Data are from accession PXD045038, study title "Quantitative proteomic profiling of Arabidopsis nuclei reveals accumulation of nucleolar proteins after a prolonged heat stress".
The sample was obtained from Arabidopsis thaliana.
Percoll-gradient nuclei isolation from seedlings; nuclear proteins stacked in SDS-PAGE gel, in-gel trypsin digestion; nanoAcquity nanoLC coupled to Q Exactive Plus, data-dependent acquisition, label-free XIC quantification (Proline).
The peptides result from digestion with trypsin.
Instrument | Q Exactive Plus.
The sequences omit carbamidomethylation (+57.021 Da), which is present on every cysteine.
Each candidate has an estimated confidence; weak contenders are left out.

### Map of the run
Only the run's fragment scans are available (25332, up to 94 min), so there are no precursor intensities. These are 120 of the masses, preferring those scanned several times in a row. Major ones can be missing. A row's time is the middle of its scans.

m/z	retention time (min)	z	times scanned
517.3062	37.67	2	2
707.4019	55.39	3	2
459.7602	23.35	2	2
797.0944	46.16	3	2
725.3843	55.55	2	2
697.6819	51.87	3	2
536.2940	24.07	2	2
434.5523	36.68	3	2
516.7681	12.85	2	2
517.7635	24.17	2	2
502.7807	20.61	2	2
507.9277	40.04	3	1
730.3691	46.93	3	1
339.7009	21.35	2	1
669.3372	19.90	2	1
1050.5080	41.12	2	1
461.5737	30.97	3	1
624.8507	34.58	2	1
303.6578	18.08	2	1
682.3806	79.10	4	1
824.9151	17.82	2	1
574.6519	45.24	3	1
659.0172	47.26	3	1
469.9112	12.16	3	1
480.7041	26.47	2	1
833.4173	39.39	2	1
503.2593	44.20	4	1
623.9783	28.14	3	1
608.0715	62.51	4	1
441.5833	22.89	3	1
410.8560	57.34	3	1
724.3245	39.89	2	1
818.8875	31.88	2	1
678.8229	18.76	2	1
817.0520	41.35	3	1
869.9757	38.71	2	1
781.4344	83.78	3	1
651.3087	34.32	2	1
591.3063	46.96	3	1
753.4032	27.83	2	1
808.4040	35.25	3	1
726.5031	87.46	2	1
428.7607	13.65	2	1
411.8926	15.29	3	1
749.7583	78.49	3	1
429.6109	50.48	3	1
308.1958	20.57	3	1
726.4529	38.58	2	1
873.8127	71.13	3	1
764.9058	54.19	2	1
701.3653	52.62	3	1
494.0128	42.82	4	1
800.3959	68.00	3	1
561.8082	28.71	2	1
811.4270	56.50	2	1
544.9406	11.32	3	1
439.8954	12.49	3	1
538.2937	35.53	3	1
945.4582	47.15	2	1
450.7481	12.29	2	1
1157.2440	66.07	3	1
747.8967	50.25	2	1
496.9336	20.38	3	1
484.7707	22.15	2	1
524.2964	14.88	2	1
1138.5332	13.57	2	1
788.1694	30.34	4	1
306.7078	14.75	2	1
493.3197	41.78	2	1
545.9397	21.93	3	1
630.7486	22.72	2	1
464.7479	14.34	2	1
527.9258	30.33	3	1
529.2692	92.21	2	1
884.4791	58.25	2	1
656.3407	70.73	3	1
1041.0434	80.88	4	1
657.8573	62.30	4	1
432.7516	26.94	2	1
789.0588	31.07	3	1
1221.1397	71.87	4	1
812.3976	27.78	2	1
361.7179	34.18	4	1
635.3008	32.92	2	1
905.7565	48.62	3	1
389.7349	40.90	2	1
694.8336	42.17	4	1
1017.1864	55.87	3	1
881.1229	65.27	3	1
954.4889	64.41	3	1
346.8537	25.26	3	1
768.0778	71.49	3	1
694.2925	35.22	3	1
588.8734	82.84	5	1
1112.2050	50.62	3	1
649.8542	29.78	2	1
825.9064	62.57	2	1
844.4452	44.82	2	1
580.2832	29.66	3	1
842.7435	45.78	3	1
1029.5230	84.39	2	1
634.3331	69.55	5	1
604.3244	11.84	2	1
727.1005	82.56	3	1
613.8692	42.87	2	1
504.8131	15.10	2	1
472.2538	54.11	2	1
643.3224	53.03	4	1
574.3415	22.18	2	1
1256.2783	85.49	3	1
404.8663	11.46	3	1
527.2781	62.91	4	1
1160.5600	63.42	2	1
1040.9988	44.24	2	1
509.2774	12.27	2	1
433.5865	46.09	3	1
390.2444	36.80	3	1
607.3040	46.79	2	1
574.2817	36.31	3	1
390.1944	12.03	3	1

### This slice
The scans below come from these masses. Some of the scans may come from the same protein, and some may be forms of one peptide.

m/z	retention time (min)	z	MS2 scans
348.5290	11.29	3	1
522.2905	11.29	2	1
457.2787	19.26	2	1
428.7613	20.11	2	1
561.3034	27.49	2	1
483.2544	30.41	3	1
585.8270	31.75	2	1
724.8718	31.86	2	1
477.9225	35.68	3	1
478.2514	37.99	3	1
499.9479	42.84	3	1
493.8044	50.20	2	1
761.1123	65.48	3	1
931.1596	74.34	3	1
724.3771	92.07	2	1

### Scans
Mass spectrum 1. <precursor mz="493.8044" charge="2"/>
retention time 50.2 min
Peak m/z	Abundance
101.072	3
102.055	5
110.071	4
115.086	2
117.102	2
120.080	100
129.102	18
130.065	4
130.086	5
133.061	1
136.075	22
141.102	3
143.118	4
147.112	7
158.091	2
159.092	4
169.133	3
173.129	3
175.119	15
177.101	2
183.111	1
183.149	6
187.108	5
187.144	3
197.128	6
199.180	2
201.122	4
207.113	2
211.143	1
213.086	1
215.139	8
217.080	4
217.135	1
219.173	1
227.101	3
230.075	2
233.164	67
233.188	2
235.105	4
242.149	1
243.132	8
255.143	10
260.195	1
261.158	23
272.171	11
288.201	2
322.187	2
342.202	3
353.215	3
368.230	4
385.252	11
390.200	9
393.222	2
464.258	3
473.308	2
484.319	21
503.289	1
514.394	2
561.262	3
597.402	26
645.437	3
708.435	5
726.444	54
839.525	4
Candidate peptides: {"FLELVLPR": "99%"}
Annotated peaks:
  175.119 y(1)+
  272.171 y(2)+
  385.252 y(3)+
  484.319 y(4)+
  597.402 y(5)+
  726.444 y(6)+
  839.525 y(7)+
  261.158 b(2)+
  390.200 b(3)+
  503.289 b(4)+
  158.091 y(1)-NH3+
  255.143 y(2)-NH3+
  368.230 y(3)-NH3+
  708.435 y(6)-H2O+
  233.164 a(2)+
  183.149 int(LP-CO)
  211.143 int(LP)
  215.139 int(LE-CO)
  243.132 int(LE)
  342.202 int(ELV)
  102.055 imm(E)
  120.080 imm(F)

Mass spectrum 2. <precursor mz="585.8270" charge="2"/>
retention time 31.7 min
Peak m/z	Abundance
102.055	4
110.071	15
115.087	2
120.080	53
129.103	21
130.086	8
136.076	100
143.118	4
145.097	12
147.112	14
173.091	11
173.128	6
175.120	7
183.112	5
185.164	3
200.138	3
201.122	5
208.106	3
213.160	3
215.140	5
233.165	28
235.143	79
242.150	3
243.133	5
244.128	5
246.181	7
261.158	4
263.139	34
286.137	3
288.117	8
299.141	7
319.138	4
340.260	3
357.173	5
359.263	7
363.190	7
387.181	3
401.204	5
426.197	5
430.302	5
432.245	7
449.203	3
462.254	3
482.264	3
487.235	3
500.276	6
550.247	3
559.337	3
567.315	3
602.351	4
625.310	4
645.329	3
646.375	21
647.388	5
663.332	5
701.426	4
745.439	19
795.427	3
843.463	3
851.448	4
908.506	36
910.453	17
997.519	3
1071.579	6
Candidate peptides: {"VYYVSEALVK": "99%"}
Annotated peaks:
  147.112 y(1)+
  246.181 y(2)+
  359.263 y(3)+
  430.302 y(4)+
  559.337 y(5)+
  646.375 y(6)+
  745.439 y(7)+
  908.506 y(8)+
  1071.579 y(9)+
  263.139 b(2)+
  426.197 b(3)+
  129.103 y(1)-H2O+
  130.086 y(1)-NH3+
  235.143 a(2)+
  185.164 int(LV-CO)
  213.160 int(LV)
  288.117 int(SEA)
  401.204 int(SEAL)
  102.055 imm(E)
  136.076 imm(Y)

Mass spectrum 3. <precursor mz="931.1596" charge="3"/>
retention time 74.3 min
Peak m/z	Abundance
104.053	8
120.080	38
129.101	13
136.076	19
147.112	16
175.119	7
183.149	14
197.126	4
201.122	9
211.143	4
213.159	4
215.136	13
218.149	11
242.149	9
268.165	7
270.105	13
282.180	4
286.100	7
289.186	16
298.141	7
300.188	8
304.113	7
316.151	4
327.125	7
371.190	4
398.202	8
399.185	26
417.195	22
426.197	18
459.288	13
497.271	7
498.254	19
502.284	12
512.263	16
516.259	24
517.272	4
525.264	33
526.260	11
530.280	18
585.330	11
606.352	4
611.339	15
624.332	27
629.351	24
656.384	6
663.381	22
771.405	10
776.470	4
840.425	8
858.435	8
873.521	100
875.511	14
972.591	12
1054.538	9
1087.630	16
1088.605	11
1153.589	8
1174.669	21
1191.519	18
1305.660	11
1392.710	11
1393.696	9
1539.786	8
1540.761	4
Candidate peptides: {"ITDSIVPGDGVVVFSMSDVPLGFGIAAK": "99%"}
Annotated peaks:
  147.112 y(1)+
  218.149 y(2)+
  289.186 y(3)+
  459.288 y(5)+
  606.352 y(6)+
  663.381 y(7)+
  776.470 y(8)+
  873.521 y(9)+
  972.591 y(10)+
  1087.630 y(11)+
  1174.669 y(12)+
  1392.710 y(14)+
  1539.786 y(15)+
  215.136 b(2)+
  417.195 b(4)+
  530.280 b(5)+
  629.351 b(6)+
  1054.538 b(11)+
  1153.589 b(12)+
  129.101 y(1)-H2O+
  201.122 y(2)-NH3+
  197.126 b(2)-H2O+
  399.185 b(4)-H2O+
  512.263 b(5)-H2O+
  611.339 b(6)-H2O+
  502.284 a(5)+
  183.149 int(PL-CO)
  211.143 int(PL)
  213.159 int(IV)
  242.149 int(GIA)
  268.165 int(PLG)
  270.105 int(PGD)
  286.100 int(TDS-H2O)
  298.141 int(DSI-H2O)
  304.113 int(TDS)
  316.151 int(DSI)
  371.190 int(DGVV)
  426.197 int(PGDGV)
  525.264 int(PGDGVV)
  104.053 imm(M)
  120.080 imm(F)

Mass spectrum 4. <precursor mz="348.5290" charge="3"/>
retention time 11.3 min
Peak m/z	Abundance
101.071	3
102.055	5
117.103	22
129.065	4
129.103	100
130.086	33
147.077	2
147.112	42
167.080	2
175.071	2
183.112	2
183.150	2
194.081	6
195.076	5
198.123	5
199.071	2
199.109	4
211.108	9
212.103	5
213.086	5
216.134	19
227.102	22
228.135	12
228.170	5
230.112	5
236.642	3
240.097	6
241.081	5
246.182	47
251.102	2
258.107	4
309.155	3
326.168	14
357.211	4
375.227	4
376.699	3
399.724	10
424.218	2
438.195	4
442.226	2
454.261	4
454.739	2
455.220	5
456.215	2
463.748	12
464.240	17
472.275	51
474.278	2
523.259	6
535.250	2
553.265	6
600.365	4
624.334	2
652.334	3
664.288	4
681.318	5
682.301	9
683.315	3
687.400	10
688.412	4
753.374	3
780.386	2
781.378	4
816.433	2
Candidate peptides: {"VQESKPEVK": "98%"}
Annotated peaks:
  147.112 y(1)+
  246.182 y(2)+
  375.227 y(3)+
  472.275 y(4)+
  236.642 y(4)++
  600.365 y(5)+
  687.400 y(6)+
  816.433 y(7)+
  228.135 b(2)+
  129.103 y(1)-H2O+
  130.086 y(1)-NH3+
  228.170 y(2)-H2O+
  357.211 y(3)-H2O+
  454.261 y(4)-H2O+
  399.724 y(7)-H2O++
  463.748 y(8)-H2O++
  464.240 y(8)-NH3++
  211.108 b(2)-NH3+
  652.334 b(6)-NH3+
  780.386 b(7)-H2O+
  781.378 b(7)-NH3+
  198.123 int(SK-H2O)
  199.109 int(PE-CO)
  216.134 int(SK)
  227.102 int(PE)
  230.112 int(QE-CO)
  240.097 int(QE-H2O)
  258.107 int(QE)
  326.168 int(PEV)
  442.226 int(ESKP)
  101.071 imm(Q)
  102.055 imm(E)

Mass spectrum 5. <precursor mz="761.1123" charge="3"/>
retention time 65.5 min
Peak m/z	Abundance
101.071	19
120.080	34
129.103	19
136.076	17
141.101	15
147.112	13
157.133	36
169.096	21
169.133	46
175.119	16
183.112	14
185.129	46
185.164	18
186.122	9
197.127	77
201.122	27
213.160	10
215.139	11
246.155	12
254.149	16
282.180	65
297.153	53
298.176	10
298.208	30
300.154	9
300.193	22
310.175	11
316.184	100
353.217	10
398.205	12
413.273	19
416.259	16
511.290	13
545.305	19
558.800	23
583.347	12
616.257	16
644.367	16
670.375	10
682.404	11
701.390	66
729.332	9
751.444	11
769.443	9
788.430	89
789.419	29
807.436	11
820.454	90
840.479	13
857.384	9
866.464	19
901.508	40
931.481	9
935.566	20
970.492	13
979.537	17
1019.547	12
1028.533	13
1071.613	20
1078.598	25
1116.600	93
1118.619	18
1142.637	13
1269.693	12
Candidate peptides: {"ALLVDAVGTLLVPAQPTAQIYK": "90%"}
Annotated peaks:
  147.112 y(1)+
  310.175 y(2)+
  820.454 y(7)+
  1019.547 y(9)+
  1116.600 y(10)+
  558.800 y(10)++
  185.129 b(2)+
  298.208 b(3)+
  583.347 b(6)+
  682.404 b(7)+
  840.479 b(9)+
  129.103 y(1)-H2O+
  931.481 y(8)-NH3+
  935.566 b(10)-H2O+
  157.133 a(2)+
  297.153 int(PAQ)
  101.071 imm(Q)
  136.076 imm(Y)

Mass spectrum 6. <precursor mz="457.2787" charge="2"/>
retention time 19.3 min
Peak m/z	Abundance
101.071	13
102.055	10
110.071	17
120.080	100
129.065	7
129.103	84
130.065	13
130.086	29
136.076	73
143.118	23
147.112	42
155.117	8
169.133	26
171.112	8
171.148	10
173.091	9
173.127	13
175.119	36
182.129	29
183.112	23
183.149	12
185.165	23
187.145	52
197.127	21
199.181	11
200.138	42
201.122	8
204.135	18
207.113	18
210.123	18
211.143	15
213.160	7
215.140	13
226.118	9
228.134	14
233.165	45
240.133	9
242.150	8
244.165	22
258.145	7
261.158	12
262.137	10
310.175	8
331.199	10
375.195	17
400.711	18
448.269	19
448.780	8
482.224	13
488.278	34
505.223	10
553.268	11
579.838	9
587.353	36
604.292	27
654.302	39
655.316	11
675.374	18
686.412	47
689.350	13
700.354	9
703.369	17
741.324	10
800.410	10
Candidate peptides: {"QVVVIARE": "75%", "another sequence or form": "25%"}
Annotated peaks:
  375.195 y(3)+
  488.278 y(4)+
  686.412 y(6)+
  228.134 b(2)+
  210.123 b(2)-H2O+
  310.175 b(3)-NH3+
  101.071 a(1)+
  200.138 a(2)+
  448.269 prec-H2O++
  102.055 imm(E)

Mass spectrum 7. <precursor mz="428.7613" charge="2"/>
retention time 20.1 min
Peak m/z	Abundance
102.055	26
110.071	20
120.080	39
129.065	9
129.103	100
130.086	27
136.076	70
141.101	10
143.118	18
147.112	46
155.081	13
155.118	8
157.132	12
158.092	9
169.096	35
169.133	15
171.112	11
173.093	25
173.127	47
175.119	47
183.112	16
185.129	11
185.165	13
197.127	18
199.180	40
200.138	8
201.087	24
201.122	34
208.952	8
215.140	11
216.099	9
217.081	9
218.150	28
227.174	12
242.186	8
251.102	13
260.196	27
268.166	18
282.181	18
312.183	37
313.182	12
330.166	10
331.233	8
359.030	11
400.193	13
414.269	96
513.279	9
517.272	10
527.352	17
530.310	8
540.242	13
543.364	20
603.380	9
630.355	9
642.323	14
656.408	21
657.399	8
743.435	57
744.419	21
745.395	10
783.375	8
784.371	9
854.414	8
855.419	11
Candidate peptides: {"LSEIPVAK": "99%"}
Annotated peaks:
  147.112 y(1)+
  218.150 y(2)+
  414.269 y(4)+
  527.352 y(5)+
  743.435 y(7)+
  201.122 b(2)+
  330.166 b(3)+
  129.103 y(1)-H2O+
  130.086 y(1)-NH3+
  200.138 y(2)-H2O+
  183.112 b(2)-H2O+
  173.127 a(2)+
  268.166 int(PVA)
  102.055 imm(E)

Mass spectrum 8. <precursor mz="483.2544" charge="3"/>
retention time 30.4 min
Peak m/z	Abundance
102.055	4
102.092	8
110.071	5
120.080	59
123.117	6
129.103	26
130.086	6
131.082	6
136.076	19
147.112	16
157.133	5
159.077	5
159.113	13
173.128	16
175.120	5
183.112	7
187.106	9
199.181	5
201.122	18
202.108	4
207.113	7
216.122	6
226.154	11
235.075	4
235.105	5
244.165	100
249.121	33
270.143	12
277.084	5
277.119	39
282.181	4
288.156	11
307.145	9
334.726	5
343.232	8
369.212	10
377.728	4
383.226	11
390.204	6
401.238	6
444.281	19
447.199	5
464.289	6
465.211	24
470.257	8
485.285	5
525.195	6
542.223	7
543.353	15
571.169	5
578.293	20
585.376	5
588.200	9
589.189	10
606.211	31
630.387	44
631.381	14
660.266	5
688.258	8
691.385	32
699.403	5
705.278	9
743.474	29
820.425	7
Candidate peptides: {"ASM(+15.99)ENGVLSVTVPK": "99%"}
Annotated peaks:
  147.112 y(1)+
  244.165 y(2)+
  343.232 y(3)+
  444.281 y(4)+
  543.353 y(5)+
  630.387 y(6)+
  743.474 y(7)+
  159.077 b(2)+
  606.211 b(6)+
  705.278 b(7)+
  129.103 y(1)-H2O+
  130.086 y(1)-NH3+
  226.154 y(2)-H2O+
  588.200 b(6)-H2O+
  589.189 b(6)-NH3+
  688.258 b(7)-NH3+
  131.082 a(2)+
  270.143 int(SVT-H2O)
  288.156 int(SVT)
  401.238 int(LSVT)
  102.055 imm(E)
Looks chimeric with: FELLGTCK, charge 2, m/z 484.25; its peaks: b(2)+ 277.119, b(3)+ 390.204, y(4)+ 465.211, y(5)+ 578.293, y(7)+ 820.425

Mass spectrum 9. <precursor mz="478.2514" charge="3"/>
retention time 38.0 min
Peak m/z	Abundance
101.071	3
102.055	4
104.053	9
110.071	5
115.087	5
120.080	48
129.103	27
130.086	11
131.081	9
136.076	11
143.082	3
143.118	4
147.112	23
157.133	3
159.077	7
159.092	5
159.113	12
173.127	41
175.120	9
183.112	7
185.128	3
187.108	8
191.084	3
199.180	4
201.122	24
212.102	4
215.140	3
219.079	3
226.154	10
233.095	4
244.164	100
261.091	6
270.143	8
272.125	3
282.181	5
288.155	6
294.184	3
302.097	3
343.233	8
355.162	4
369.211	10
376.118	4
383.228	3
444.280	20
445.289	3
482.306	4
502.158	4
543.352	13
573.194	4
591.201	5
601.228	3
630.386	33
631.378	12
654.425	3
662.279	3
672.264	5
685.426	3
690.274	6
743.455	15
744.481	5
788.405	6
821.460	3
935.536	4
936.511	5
Compared with scan 8, this peptide measures about 15.01 Da lighter. Recurring here: that scan's b(2)+, y(1)+, y(2)+, y(3)+, y(4)+, y(5)+ and y(6)+. Moved by the same mass: scan 8's b(6)+ to 591.201, b(7)+ to 690.274.
Candidate peptides: {"ASMEN(+0.98)GVLSVTVPK": "95%"}
Annotated peaks:
  147.112 y(1)+
  244.164 y(2)+
  343.233 y(3)+
  444.280 y(4)+
  543.352 y(5)+
  630.386 y(6)+
  743.455 y(7)+
  159.077 b(2)+
  591.201 b(6)+
  690.274 b(7)+
  129.103 y(1)-H2O+
  130.086 y(1)-NH3+
  226.154 y(2)-H2O+
  573.194 b(6)-H2O+
  672.264 b(7)-H2O+
  131.081 a(2)+
  662.279 a(7)+
  159.113 int(SV-CO)
  173.127 int(LS-CO)
  183.112 int(LS-H2O)
  187.108 int(SV)
  191.084 int(SM-CO)
  201.122 int(LS)
  219.079 int(SM)
  233.095 int(ME-CO)
  261.091 int(ME)
  270.143 int(SVT-H2O)
  272.125 int(N(+0.98)GV)
  288.155 int(SVT)
  302.097 int(EN(+0.98)G)
  376.118 int(MEN(+0.98))
  102.055 imm(E)
  104.053 imm(M)

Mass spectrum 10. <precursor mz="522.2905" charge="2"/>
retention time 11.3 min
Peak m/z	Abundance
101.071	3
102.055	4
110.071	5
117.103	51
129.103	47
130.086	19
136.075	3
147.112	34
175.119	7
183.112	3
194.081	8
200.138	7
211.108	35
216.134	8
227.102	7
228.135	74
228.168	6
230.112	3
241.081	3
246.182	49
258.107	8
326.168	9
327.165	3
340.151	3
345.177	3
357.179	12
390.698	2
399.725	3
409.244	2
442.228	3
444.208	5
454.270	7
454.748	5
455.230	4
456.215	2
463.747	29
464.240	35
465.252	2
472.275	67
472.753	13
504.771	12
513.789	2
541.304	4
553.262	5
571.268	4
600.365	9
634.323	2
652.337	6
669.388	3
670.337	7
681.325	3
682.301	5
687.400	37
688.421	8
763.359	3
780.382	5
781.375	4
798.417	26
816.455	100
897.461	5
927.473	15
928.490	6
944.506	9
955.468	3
Same neutral mass as scan 4, at another charge and at about the same time. The peaks in common include that scan's b(2)+, y(1)+, y(2)+, y(4)+, y(5)+ and y(6)+.
Candidate peptides: {"VQESKPEVK": "99%"}
Annotated peaks:
  147.112 y(1)+
  246.182 y(2)+
  472.275 y(4)+
  600.365 y(5)+
  687.400 y(6)+
  816.455 y(7)+
  944.506 y(8)+
  472.753 y(8)++
  228.135 b(2)+
  357.179 b(3)+
  444.208 b(4)+
  897.461 b(8)+
  129.103 y(1)-H2O+
  130.086 y(1)-NH3+
  454.270 y(4)-H2O+
  669.388 y(6)-H2O+
  399.725 y(7)-H2O++
  927.473 y(8)-NH3+
  463.747 y(8)-H2O++
  464.240 y(8)-NH3++
  211.108 b(2)-NH3+
  340.151 b(3)-NH3+
  652.337 b(6)-NH3+
  780.382 b(7)-H2O+
  781.375 b(7)-NH3+
  390.698 b(7)-H2O++
  200.138 a(2)+
  216.134 int(SK)
  227.102 int(PE)
  230.112 int(QE-CO)
  258.107 int(QE)
  326.168 int(PEV)
  327.165 int(ESK-H2O)
  345.177 int(ESK)
  442.228 int(ESKP)
  101.071 imm(Q)
  102.055 imm(E)

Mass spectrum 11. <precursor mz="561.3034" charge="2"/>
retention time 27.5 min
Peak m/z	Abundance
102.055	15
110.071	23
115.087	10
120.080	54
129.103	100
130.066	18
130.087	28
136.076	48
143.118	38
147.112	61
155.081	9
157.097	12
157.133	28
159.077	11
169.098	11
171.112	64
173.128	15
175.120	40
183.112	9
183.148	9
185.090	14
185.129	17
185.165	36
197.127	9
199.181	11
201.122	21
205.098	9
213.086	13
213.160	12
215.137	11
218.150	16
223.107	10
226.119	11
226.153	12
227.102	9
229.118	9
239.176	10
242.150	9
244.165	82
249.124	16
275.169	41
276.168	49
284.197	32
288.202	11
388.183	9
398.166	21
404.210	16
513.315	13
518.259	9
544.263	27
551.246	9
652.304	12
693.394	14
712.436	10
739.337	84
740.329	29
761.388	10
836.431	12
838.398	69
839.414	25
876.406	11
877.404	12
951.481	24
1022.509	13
Candidate peptides: {"VAIVSNFDTR": "99%"}
Annotated peaks:
  175.120 y(1)+
  276.168 y(2)+
  652.304 y(5)+
  739.337 y(6)+
  838.398 y(7)+
  951.481 y(8)+
  1022.509 y(9)+
  171.112 b(2)+
  284.197 b(3)+
  143.118 a(2)+
  120.080 imm(F)

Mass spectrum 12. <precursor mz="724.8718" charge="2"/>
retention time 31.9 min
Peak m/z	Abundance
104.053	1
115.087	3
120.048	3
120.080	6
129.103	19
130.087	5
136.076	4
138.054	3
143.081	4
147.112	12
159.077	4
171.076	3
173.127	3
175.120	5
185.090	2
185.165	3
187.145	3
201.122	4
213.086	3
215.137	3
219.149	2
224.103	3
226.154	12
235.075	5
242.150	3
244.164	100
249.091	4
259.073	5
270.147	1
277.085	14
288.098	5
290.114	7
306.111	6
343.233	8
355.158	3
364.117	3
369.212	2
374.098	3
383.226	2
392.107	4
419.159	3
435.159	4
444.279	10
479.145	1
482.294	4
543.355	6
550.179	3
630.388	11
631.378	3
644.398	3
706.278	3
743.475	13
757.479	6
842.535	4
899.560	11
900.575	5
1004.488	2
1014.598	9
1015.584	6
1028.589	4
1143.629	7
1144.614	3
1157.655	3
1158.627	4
Against scan 8, the neutral mass is about 0.99 Da heavier. The peaks in common include scan 8's b(2)+, y(1)+, y(2)+, y(3)+, y(4)+, y(5)+, y(6)+ and y(7)+. Shifted by that mass: scan 8's b(7)+ to 706.278.
Candidate peptides: {"ASM(+15.99)EN(+0.98)GVLSVTVPK": "99%"}
Annotated peaks:
  147.112 y(1)+
  244.164 y(2)+
  343.233 y(3)+
  444.279 y(4)+
  543.355 y(5)+
  630.388 y(6)+
  743.475 y(7)+
  842.535 y(8)+
  899.560 y(9)+
  1014.598 y(10)+
  1143.629 y(11)+
  159.077 b(2)+
  306.111 b(3)+
  435.159 b(4)+
  550.179 b(5)+
  706.278 b(7)+
  129.103 y(1)-H2O+
  130.087 y(1)-NH3+
  226.154 y(2)-H2O+
  288.098 b(3)-H2O+
  173.127 int(LS-CO)
  201.122 int(LS)
  235.075 int(SM(+15.99))
  249.091 int(M(+15.99)E-CO)
  259.073 int(M(+15.99)E-H2O)
  277.085 int(M(+15.99)E)
  364.117 int(SM(+15.99)E)
  479.145 int(SM(+15.99)EN(+0.98))
  104.053 imm(M)

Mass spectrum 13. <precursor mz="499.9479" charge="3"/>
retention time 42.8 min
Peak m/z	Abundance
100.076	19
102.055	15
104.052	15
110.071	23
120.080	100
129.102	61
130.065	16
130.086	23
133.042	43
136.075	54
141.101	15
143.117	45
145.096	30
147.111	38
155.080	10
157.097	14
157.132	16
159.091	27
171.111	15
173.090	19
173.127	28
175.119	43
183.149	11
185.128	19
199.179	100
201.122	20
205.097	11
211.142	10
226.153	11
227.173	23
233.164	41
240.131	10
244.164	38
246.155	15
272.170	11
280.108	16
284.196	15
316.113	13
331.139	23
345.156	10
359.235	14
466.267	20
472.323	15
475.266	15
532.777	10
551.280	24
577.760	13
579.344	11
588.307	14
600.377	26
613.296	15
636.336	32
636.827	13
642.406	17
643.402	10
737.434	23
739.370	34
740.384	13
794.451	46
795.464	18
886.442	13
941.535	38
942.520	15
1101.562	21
Candidate peptides: {"ILGICFGHQIIAR": "99%"}
Annotated peaks:
  175.119 y(1)+
  246.155 y(2)+
  359.235 y(3)+
  472.323 y(4)+
  600.377 y(5)+
  737.434 y(6)+
  794.451 y(7)+
  941.535 y(8)+
  1101.562 y(9)+
  551.280 y(9)++
  636.336 y(11)++
  227.173 b(2)+
  284.196 b(3)+
  199.179 a(2)+
  331.139 int(GIC)
  110.071 imm(H)
  120.080 imm(F)
  133.042 imm(C(cam))

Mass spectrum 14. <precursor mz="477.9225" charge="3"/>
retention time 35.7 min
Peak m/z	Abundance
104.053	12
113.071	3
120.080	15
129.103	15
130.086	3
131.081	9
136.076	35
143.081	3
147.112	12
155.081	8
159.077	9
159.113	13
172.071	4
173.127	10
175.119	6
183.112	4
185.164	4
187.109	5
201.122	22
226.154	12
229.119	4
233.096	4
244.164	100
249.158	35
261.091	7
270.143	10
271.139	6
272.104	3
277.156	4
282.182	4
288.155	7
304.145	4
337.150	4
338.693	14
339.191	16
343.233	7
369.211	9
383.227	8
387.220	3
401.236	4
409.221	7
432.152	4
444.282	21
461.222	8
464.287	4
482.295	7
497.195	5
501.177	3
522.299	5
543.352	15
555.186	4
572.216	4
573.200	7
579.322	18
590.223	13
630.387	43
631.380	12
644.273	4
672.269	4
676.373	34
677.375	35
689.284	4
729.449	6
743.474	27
Relative to scan 9, this peptide measures about 0.99 Da lighter. Recurring here: that scan's b(2)+, y(1)+, y(2)+, y(3)+, y(4)+, y(5)+ and y(6)+. Moved by the same mass: that scan's b(6)+ to 590.223, b(7)+ to 689.284.
Candidate peptides: {"ASMENGVLSVTVPK": "99%"}
Annotated peaks:
  147.112 y(1)+
  244.164 y(2)+
  343.233 y(3)+
  444.282 y(4)+
  543.352 y(5)+
  630.387 y(6)+
  743.474 y(7)+
  159.077 b(2)+
  590.223 b(6)+
  689.284 b(7)+
  129.103 y(1)-H2O+
  130.086 y(1)-NH3+
  226.154 y(2)-H2O+
  272.104 b(3)-H2O+
  572.216 b(6)-H2O+
  573.200 b(6)-NH3+
  672.269 b(7)-NH3+
  131.081 a(2)+
  270.143 int(SVT-H2O)
  271.139 int(NGV)
  288.155 int(SVT)
  387.220 int(SVTV)
  401.236 int(LSVT)
  432.152 int(MENG)
  104.053 imm(M)
Looks chimeric with: YIPGISFR, charge 2, m/z 476.77; its peaks: y(1)+ 175.119, b(2)+ 277.156, y(3)+ 409.221, y(4)+ 522.299, y(5)+ 579.322, y(6)+ 676.373

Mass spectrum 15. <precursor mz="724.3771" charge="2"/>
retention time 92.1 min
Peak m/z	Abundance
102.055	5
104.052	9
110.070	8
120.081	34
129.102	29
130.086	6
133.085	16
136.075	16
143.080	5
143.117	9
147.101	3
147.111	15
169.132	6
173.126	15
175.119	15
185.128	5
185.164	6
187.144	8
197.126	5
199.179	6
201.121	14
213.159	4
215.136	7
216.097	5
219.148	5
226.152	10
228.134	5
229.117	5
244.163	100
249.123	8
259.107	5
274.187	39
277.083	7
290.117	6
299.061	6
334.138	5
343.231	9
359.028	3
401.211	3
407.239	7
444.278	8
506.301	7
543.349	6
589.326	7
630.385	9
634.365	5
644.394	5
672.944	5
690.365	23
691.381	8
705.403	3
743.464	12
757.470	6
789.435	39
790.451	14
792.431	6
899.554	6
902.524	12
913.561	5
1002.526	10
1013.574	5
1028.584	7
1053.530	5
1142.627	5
Same neutral mass as scan 8, at another charge, but 62 min later. Recurring here: that scan's y(1)+, y(2)+, y(3)+, y(4)+, y(5)+, y(6)+ and y(7)+.
Candidate peptides: {"ASM(+15.99)ENGVLSVTVPK": "99%"}
Annotated peaks:
  147.111 y(1)+
  244.163 y(2)+
  343.231 y(3)+
  444.278 y(4)+
  543.349 y(5)+
  630.385 y(6)+
  743.464 y(7)+
  899.554 y(9)+
  1013.574 y(10)+
  1142.627 y(11)+
  129.102 y(1)-H2O+
  130.086 y(1)-NH3+
  226.152 y(2)-H2O+
  102.055 imm(E)
  104.052 imm(M)

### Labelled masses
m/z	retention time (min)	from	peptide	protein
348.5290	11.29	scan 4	VQESKPEVK	HSP17.4A
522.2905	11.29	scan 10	VQESKPEVK	HSP17.4A
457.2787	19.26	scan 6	QVVVIARE (uncertain)	P2, if the peptide is right
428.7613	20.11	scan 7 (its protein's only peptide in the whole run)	LSEIPVAK	hypothetical protein (A0A7G2EVL2) (rests on one peptide)
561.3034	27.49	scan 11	VAIVSNFDTR	Haloacid dehalogenase-like hydrolase (HAD) superfamily protein (Q9ZVB6)
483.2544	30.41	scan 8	ASM(+15.99)ENGVLSVTVPK	HSP17.4A (or a close relative)
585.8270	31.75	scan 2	VYYVSEALVK	60S ribosome subunit biogenesis protein NIP7 homolog (A0A178UZN8)
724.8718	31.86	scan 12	ASM(+15.99)EN(+0.98)GVLSVTVPK	HSP17.4A (or a close relative)
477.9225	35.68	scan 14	ASMENGVLSVTVPK	HSP17.4A (or a close relative)
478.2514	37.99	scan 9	ASMEN(+0.98)GVLSVTVPK	HSP17.4A (or a close relative)
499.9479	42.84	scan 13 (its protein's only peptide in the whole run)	ILGICFGHQIIAR	GGP1 (rests on one peptide)
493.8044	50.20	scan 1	FLELVLPR	P2
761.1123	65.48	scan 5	ALLVDAVGTLLVPAQPTAQIYK	Haloacid dehalogenase-like hydrolase (HAD) superfamily protein (Q9ZVB6)
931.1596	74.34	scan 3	ITDSIVPGDGVVVFSMSDVPLGFGIAAK	60S ribosome subunit biogenesis protein NIP7 homolog (A0A178UZN8)
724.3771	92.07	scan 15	ASM(+15.99)ENGVLSVTVPK	HSP17.4A (or a close relative)

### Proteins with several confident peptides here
- Scans 2 and 3: 2 peptides of 60S ribosome subunit biogenesis protein NIP7 homolog (AXX17_At4g18460, A0A178UZN8). These scans cover residues 52-61 and 129-156 of its 187 residues.
- Scans 4, 8, 9, 10, 12, 14 and 15: 2 peptides of 17.4 kDa class I heat shock protein (HSP17.4A, P19036). These scans cover residues 128-150 of its 156 residues. 1 of the peptides could also come from a close relative.
- Scans 5 and 11: 2 peptides of Haloacid dehalogenase-like hydrolase (HAD) superfamily protein (At2g41250, Q9ZVB6). These scans cover residues 79-100 and 192-201 of its 290 residues.